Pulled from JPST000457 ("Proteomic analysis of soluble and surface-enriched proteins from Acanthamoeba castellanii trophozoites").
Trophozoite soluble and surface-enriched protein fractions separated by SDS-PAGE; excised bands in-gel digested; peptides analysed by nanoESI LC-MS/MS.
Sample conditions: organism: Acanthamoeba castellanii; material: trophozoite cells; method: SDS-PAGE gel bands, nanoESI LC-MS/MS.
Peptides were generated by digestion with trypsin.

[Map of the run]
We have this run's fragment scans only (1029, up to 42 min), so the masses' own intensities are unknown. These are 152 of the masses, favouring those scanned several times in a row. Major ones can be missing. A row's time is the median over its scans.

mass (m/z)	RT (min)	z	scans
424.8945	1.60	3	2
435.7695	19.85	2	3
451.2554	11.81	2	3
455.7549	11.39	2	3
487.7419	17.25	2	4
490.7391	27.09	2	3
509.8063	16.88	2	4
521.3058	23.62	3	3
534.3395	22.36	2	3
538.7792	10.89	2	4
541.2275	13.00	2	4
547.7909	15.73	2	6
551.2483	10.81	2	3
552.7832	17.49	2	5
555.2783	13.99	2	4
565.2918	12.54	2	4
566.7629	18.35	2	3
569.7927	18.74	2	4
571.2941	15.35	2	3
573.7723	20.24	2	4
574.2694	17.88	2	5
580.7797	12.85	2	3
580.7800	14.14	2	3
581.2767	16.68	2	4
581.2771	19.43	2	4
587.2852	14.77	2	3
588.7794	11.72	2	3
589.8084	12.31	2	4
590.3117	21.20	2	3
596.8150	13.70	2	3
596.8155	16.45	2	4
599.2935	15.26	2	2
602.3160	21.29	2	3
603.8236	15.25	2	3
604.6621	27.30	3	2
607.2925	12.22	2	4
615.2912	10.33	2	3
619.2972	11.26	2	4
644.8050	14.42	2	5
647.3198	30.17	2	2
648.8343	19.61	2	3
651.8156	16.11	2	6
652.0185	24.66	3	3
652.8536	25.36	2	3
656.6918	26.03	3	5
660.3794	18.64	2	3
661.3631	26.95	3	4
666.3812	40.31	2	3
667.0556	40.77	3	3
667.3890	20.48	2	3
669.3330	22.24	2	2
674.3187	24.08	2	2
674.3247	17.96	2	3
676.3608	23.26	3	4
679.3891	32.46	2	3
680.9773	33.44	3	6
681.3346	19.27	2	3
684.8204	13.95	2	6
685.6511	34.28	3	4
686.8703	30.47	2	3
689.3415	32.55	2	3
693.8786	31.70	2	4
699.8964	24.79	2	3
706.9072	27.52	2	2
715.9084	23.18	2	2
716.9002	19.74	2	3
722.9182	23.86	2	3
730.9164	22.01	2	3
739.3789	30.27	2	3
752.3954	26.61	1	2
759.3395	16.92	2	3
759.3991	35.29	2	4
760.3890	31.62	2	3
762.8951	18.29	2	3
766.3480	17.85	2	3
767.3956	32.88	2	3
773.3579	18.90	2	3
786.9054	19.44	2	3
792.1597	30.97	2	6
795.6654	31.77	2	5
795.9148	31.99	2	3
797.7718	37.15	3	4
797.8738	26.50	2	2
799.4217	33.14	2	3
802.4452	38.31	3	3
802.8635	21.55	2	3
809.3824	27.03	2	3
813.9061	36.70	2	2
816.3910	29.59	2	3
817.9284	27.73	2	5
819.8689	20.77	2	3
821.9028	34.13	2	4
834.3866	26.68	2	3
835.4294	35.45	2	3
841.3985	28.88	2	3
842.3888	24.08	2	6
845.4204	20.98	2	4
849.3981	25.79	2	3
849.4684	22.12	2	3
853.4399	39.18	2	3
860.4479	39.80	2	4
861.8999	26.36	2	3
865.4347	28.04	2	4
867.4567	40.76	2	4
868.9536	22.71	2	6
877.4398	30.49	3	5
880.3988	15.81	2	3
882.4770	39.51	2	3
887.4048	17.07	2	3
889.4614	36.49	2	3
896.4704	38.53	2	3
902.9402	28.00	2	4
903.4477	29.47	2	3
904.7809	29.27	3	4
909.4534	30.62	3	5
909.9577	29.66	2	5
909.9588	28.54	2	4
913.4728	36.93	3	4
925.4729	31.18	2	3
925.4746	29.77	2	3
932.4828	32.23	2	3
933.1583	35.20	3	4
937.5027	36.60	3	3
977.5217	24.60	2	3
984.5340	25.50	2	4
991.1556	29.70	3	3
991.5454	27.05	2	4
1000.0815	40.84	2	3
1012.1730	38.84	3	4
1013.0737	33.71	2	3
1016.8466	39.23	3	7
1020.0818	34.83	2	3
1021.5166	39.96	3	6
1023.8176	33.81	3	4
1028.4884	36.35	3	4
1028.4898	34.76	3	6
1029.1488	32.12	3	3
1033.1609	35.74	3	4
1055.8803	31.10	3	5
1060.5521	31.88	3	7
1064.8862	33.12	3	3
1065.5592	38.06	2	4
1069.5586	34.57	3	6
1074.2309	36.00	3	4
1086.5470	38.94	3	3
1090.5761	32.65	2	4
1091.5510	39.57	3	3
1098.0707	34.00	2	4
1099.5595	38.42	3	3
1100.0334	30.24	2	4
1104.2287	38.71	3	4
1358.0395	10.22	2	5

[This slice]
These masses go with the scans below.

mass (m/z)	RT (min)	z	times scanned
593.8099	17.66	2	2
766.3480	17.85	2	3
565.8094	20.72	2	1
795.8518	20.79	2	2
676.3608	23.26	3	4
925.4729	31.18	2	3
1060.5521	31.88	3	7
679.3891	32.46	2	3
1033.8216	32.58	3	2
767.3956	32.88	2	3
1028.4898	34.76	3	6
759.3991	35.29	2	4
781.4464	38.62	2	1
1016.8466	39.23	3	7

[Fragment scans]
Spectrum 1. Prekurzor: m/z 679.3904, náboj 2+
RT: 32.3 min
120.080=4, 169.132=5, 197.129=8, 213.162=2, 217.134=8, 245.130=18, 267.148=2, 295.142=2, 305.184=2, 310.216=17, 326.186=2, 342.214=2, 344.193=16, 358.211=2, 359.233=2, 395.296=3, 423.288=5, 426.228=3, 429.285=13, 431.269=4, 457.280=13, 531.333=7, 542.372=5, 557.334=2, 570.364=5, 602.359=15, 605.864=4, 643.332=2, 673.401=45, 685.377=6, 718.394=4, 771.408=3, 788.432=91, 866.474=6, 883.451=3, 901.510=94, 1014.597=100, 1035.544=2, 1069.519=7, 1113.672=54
Peptide call: FPVLIDAATAAVR[+14.0157]
Estimated probability: 0.85
Not ruled out: anything else 0.15
Ion assignments:
y10 1014.597
y9 901.510
y8 788.432
y11 1113.672
y7 673.401
b2 245.130
internal PVL 310.216
b3 344.193
y6 602.359
b4 457.280
a4 429.285
internal PV 197.129
a2 217.134
y5 531.333
b5 570.364
a5 542.372
y12(2+) 605.864
imm. F 120.080
y8-NH3 771.408
b3-H2O 326.186
y11(2+) 557.334
y3-NH3 342.214
internal VL 213.162

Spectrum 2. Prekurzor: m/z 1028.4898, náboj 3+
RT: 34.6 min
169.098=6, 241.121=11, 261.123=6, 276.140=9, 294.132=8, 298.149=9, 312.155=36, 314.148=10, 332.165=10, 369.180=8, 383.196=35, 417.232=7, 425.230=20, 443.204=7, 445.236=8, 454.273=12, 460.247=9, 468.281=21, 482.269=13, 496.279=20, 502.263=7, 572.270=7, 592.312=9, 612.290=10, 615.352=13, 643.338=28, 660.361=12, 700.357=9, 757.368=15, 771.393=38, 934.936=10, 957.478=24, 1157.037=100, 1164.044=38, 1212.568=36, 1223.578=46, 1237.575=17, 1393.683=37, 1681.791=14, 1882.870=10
Peptide call: APE[+14.0157]ALFQPSFLGMESAGIHETTYNSIMK
Estimated probability: 0.40
Not ruled out: anything else 0.60
Ion assignments:
y21(2+) 1157.037
y10 1223.578
b7 771.393
y12 1393.683
y22-NH3(2+) 1212.568
b3 312.155
b4 383.196
b6 643.338
y8 957.478
a5 468.281
b5 496.279
b23-H2O(2+) 1237.575
a6 615.352
internal PE[+14.0157] 241.121
y10(2+) 612.290
y17(2+) 934.936
internal SIM 332.165
y5 592.312
y6-H2O(2+) 369.180
b2 169.098
y2-NH3 261.123

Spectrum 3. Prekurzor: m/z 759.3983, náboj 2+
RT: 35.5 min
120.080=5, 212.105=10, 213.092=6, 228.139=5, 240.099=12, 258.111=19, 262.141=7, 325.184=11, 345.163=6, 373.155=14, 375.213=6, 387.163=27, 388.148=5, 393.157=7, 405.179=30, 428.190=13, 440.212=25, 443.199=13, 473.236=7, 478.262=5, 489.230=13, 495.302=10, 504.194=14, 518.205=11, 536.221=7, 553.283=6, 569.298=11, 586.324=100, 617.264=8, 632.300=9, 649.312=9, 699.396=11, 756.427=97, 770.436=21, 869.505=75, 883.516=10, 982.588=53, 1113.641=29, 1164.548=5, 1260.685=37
Peptide call: E[+14.0157]NFMLIGLPNLDK
Estimated probability: 0.90
Ion assignments:
y5 586.324
y7 756.427
y8 869.505
y9 982.588
y11 1260.685
b3 405.179
y10 1113.641
b3-H2O 387.163
b2 258.111
b2-H2O 240.099
y6 699.396
b4-H2O 518.205
y5-NH3 569.298
internal PN 212.105
b5 649.312
b4 536.221
y2 262.141
imm. F 120.080
b3-NH3 388.148

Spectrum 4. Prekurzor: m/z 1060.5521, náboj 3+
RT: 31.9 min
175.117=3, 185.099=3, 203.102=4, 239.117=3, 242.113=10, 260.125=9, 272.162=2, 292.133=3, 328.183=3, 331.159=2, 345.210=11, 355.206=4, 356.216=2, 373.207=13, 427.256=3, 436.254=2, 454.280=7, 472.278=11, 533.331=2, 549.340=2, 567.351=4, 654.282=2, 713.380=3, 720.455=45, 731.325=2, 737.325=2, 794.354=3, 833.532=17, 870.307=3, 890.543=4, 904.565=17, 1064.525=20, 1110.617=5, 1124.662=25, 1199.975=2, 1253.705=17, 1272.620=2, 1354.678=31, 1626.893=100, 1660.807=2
Peptide call: no peptide assigned

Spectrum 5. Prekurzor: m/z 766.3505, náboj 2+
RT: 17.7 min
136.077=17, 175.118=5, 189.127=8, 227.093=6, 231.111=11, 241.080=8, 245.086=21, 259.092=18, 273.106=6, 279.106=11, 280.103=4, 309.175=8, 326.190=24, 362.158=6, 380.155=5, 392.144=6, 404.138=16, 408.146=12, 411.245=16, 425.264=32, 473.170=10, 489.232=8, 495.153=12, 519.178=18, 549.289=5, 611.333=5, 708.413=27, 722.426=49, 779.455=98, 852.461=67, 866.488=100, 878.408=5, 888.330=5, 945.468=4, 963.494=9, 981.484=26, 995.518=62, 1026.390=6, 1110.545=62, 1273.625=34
Peptide call: EEYDESGPSIVHR[+14.0157]
Estimated probability: 0.50
Not ruled out: EEYDE[+14.0157]SGPSIVHR 0.10; anything else 0.40
The site of the modification is ambiguous.
Ion assignments, assuming the first:
y8 866.488
y7 779.455
y9 995.518
y10 1110.545
y6 722.426
y11 1273.625
y3 425.264
y2 326.190
b4-H2O 519.178
b2 259.092
imm. Y 136.077
b3-H2O 404.138
b2-H2O 241.080

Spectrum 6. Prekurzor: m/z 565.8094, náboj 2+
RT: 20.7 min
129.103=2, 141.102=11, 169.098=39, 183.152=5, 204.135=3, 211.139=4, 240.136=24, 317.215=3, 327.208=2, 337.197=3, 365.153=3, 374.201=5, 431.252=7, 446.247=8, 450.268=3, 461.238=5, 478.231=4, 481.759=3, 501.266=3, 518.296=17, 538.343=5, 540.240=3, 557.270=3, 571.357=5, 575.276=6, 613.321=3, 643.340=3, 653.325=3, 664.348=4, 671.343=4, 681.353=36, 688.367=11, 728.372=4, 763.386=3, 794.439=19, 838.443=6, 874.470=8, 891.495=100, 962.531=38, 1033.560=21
Peptide call: PAAPLYSNLGK
Estimated probability: 0.99
Ion assignments:
y8 891.495
b2 169.098
y9 962.531
y6 681.353
b3 240.136
y10 1033.560
y7 794.439
y5 518.296
a2 141.102
internal PLYSNL 688.367
y8(2+) 446.247
y8-NH3 874.470
internal PLYS 461.238
internal LYSN 478.231
y5-NH3 501.266
y2 204.135
y3 317.215
b5 450.268
y1-H2O 129.103

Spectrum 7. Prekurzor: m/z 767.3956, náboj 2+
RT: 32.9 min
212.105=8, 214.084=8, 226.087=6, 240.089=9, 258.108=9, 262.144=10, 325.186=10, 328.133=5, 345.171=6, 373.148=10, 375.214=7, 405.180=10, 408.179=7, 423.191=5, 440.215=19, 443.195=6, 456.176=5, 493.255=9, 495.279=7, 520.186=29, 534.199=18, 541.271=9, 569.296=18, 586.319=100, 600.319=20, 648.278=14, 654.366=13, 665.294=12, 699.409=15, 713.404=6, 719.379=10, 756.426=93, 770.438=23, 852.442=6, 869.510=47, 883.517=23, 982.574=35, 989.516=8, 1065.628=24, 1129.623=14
Relative to scan 3, this peptide measures about 15.99 Da heavier. Shared peaks include that scan's b2, b3, y2, y5, y6, y7, y8 and y9. Shifted by that mass: that scan's b5 to 665.294, y10 to 1129.623.
Peptide call: E[+14.0157]NFM[+15.9949]LIGLPNLDK
Estimated probability: 0.85
Not ruled out: anything else 0.15
Ion assignments:
y5 586.319
y7 756.426
y8 869.510
y9 982.574
y10-CH4SO 1065.628
internal PNLD 440.215
b4-H2O 534.199
y5-NH3 569.296
y6 699.409
b5-NH3 648.278
y10 1129.623
b5 665.294
y2 262.144
internal LPN 325.186
b3 405.180
b2 258.108
internal PN 212.105

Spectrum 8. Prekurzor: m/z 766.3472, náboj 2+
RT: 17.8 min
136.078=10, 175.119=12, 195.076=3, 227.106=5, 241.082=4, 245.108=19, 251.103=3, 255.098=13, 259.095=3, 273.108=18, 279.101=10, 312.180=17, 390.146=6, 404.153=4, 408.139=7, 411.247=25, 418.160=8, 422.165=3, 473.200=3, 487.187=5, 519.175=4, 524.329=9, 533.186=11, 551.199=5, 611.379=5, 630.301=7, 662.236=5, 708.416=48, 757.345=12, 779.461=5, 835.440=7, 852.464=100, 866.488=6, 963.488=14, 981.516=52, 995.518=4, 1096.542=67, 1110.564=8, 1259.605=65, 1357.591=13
Peptide call: E[+14.0157]EYDESGPSIVHR
Estimated probability: 0.45
Not ruled out: EE[+14.0157]YDESGPSIVHR 0.45
The site of the modification is ambiguous.
Ion assignments, assuming the first:
y8 852.464
y10 1096.542
y11 1259.605
y9 981.516
y6 708.416
y3 411.247
a2 245.108
b2 273.108
y2 312.180
y9-H2O 963.488
b2-H2O 255.098
b12 1357.591
y1 175.119
p-H2O(2+) 757.345
b4-H2O 533.186
imm. Y 136.078
y4 524.329
b3-H2O 418.160
y8-NH3 835.440
y11(2+) 630.301
internal EYD 408.139
b5-H2O 662.236
b4 551.199

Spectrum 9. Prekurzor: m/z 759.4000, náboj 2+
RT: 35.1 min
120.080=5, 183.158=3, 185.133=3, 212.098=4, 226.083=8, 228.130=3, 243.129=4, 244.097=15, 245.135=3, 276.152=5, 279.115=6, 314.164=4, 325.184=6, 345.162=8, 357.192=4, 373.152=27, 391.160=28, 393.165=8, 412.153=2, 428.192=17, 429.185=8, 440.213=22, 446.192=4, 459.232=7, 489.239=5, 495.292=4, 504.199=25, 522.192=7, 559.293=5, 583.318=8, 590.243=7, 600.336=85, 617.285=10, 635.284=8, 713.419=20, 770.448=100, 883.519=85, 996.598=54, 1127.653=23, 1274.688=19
Peptide call: no confident match

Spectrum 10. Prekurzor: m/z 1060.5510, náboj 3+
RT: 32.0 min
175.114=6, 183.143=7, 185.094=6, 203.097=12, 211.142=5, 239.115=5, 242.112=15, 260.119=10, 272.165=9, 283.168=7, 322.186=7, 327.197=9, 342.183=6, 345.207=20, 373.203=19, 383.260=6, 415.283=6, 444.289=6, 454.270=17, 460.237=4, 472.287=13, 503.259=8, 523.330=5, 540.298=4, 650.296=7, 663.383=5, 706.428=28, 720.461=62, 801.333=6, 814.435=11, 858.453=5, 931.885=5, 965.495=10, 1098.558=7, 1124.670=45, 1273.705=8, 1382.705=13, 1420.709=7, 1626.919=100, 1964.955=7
Peptide call: TTGIVLDSGDGVTHTVPIYEGYALPHAILR[+14.0157]
Estimated probability: 0.35
Not ruled out: anything else 0.65
Ion assignments:
y14 1626.919
y6 720.461
y10 1124.670
b5-H2O 454.270
b3-H2O 242.112
b5 472.287
internal TGI 272.165
internal PIYE 503.259
a5 444.289
b2-H2O 185.094
internal TH 239.115

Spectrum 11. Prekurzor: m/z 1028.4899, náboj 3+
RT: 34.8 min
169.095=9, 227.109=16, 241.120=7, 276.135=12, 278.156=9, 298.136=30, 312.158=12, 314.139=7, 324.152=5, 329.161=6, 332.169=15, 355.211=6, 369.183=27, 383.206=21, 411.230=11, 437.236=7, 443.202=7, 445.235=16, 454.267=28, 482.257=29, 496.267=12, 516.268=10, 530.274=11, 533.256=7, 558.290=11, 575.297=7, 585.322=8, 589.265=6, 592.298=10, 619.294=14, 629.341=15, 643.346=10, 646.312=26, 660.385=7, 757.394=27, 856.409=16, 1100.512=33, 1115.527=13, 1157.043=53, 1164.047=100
Peptide call: APEALFQPSFLGMESAGIHE[+14.0157]TTYNSIMK
Estimated probability: 0.40
Not ruled out: anything else 0.60
Ion assignments:
y21(2+) 1164.047
y9 1100.512
b3 298.136
b5 482.257
b4 369.183
b7 757.394
y7 856.409
b6 629.341
y10(2+) 619.294
y20(2+) 1115.527
internal PEALF 558.290
y5 592.298
y2 278.156
b2 169.095
y5-NH3 575.297

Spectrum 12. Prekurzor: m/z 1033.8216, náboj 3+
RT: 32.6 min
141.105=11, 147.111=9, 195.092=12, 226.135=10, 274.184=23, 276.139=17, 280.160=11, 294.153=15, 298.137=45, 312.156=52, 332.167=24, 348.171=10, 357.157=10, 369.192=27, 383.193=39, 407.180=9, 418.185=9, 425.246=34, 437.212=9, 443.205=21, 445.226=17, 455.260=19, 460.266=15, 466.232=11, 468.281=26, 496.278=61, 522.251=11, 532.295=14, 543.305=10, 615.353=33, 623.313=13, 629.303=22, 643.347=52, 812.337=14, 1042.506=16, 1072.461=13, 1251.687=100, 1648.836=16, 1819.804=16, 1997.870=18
Peptide call: APE[+14.0157]ALFQPSFLGMESAGIHETTYNSIM[+15.9949]K
Estimated probability: 0.35
Not ruled out: anything else 0.65
Ion assignments:
b5 496.278
b6 643.347
b3 312.156
b4 383.193
a6 615.353
a5 468.281
y2-H2O 276.139
y2 294.153
internal GIHE 437.212
y1 147.111

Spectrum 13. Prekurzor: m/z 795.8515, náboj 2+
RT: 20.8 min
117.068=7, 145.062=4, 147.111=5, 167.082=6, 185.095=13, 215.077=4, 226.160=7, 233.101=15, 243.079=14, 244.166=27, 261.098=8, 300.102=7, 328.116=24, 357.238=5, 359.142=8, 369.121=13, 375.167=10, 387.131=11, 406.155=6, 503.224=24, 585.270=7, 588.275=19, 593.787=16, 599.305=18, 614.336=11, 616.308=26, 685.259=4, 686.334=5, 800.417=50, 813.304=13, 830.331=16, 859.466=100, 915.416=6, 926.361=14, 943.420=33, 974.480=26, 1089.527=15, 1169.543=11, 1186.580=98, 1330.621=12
Peptide call: EMGSPDDPYNQIPK
Estimated probability: 0.99
Ion assignments:
y7 859.466
y10 1186.580
y2 244.166
y8 974.480
internal PYNQI 616.308
internal PYNQ 503.224
y10(2+) 593.787
y9 1089.527
b2-H2O 243.079
y12 1330.621
b4-H2O 387.131
y10-NH3 1169.543
internal PYN 375.167
y10-NH3(2+) 585.270
b3-H2O 300.102
y1 147.111
internal GS 145.062

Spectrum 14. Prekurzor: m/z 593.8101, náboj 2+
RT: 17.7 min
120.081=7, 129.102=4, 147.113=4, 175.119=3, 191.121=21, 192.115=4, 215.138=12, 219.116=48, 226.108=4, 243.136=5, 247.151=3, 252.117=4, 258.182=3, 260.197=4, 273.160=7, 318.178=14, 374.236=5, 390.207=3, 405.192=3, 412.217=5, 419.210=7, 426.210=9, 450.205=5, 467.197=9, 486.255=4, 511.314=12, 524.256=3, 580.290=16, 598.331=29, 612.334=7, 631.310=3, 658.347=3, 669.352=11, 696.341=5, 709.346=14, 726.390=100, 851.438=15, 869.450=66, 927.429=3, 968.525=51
Peptide call: AFVE[+14.0157]GGTHNLK
Estimated probability: 0.90
Ion assignments:
y7 726.390
y8 869.450
y9 968.525
b2 219.116
a2 191.121
y8-H2O 851.438
b3 318.178
internal VE[+14.0157]-CO 215.138
y5 612.334
imm. F 120.081
y3 374.236
internal VE[+14.0157] 243.136
y1-H2O 129.102
y2 260.197
y1 147.113
b9 927.429

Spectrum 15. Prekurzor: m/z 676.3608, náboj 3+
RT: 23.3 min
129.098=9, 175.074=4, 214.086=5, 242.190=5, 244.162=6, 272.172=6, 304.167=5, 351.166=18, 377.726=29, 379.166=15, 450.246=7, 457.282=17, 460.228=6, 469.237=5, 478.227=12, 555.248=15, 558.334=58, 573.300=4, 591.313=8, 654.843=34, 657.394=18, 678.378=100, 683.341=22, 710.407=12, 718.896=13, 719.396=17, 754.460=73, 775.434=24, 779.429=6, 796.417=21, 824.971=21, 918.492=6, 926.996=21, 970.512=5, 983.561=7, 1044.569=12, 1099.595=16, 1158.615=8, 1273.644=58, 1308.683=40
Peptide call: SSGFVIKPLDNDPVTGKPR
Estimated probability: 0.99
Ion assignments:
y7 754.460
b12 1273.644
y5 558.334
y12 1308.683
y12(2+) 654.843
y7(2+) 377.726
y14(2+) 775.434
y15(2+) 824.971
b18(2+) 926.996
a4 351.166
y6 657.394
y4 457.282
b7 719.396
b4 379.166
y13(2+) 718.896
b10 1044.569
b5 478.227
b11 1158.615
b6 591.313
b18-NH3(2+) 918.492
y2 272.172
b5-H2O 460.228
b3-H2O 214.086
internal GFV 304.167
b2 175.074
b6-H2O 573.300

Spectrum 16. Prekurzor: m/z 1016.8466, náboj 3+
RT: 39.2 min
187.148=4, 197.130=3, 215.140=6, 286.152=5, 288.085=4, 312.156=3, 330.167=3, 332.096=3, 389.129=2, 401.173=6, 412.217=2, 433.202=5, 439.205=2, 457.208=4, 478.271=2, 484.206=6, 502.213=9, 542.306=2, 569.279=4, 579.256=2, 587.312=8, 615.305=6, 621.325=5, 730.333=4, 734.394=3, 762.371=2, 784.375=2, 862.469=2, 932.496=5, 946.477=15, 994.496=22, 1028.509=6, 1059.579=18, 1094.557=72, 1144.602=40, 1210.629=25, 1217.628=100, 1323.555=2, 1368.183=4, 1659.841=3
Peptide call: ITDDGLFVTVVNSIERDDIPVEE[+14.0157]GFVR
Estimated probability: 0.35
Not ruled out: anything else 0.65
Ion assignments:
y21(2+) 1217.628
y19(2+) 1094.557
y17(2+) 994.496
y9 1059.579
b5 502.213
b6 615.305
b2 215.140
internal ERD 401.173
b5-H2O 484.206
y5 621.325
internal ER 286.152
a2 187.148
b3-H2O 312.156
b3 330.167
b2-H2O 197.130
y4 478.271
b7 762.371
internal TDDG 389.129

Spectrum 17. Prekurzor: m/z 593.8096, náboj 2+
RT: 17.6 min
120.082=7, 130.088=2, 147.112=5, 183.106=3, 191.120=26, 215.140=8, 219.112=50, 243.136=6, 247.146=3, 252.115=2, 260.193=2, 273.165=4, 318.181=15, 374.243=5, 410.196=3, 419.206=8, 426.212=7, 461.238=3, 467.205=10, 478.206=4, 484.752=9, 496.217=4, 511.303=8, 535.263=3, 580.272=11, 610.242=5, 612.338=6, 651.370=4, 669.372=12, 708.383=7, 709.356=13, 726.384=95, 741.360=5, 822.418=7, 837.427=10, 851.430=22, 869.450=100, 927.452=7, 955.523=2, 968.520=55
The same precursor as scan 14 and at about the same time. Shared peaks include that scan's b3, y1, y2, y3, y5, y7, y8 and y9.
Peptide call: AFVE[+14.0157]GGTHNLK
Estimated probability: 0.90
Ion assignments:
y8 869.450
y7 726.384
y9 968.520
b2 219.112
a2 191.120
y8-H2O 851.430
b3 318.181
y7-NH3 709.356
y6 669.372
y9(2+) 484.752
y4 511.303
imm. F 120.082
y7-H2O 708.383
y5 612.338
y3 374.243
y1 147.112
y6-H2O 651.370
internal FV 247.146
b4 461.238
y1-NH3 130.088
y2 260.193

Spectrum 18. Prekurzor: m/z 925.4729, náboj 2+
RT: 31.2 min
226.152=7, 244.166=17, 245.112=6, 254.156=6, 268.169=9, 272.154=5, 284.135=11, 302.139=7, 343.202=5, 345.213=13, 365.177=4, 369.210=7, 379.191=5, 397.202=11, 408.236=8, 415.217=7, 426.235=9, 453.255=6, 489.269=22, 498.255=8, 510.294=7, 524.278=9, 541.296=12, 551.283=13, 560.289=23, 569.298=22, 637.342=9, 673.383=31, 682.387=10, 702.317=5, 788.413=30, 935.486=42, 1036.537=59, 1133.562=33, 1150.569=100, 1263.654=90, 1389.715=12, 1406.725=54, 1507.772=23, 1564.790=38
Peptide call: ATLGTE[+14.0157]LNTFDLAGSTPK
Estimated probability: 0.90
Ion assignments:
y11 1150.569
y12 1263.654
y10 1036.537
y13 1406.725
y9 935.486
y15 1564.790
y11-NH3 1133.562
y7 673.383
y8 788.413
y14 1507.772
y5 489.269
b6-H2O 569.298
y2 244.166
y3 345.213
y13-NH3 1389.715
b7-H2O 682.387
b3-H2O 268.169
b5-H2O 426.235
y4-NH3 415.217
internal TE[+14.0157] 245.112
b4 343.202

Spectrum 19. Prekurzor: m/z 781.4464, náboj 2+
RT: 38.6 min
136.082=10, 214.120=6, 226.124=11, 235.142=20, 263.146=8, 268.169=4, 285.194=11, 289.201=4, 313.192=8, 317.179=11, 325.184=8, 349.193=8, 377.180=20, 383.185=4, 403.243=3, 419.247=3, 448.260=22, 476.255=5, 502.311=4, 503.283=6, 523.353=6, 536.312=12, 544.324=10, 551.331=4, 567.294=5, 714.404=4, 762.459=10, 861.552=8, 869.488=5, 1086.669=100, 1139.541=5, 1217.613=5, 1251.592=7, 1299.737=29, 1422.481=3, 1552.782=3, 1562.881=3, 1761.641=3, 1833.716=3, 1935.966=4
Peptide call: no confident match

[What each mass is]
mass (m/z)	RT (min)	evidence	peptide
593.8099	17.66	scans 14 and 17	AFVE[+14.0157]GGTHNLK
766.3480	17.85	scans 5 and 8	EEYDESGPSIVHR[+14.0157] (only a guess)
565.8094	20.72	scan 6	PAAPLYSNLGK
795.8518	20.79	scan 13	EMGSPDDPYNQIPK
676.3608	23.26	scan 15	SSGFVIKPLDNDPVTGKPR
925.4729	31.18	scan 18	ATLGTE[+14.0157]LNTFDLAGSTPK
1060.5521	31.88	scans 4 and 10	TTGIVLDSGDGVTHTVPIYEGYALPHAILR[+14.0157] (only a guess)
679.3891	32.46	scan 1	FPVLIDAATAAVR[+14.0157]
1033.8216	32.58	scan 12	APE[+14.0157]ALFQPSFLGMESAGIHETTYNSIM[+15.9949]K (only a guess)
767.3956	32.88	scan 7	E[+14.0157]NFM[+15.9949]LIGLPNLDK
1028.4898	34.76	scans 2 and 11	APE[+14.0157]ALFQPSFLGMESAGIHETTYNSIMK (only a guess)
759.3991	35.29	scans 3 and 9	E[+14.0157]NFMLIGLPNLDK
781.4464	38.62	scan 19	not assigned
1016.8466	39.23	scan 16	ITDDGLFVTVVNSIERDDIPVEE[+14.0157]GFVR (only a guess)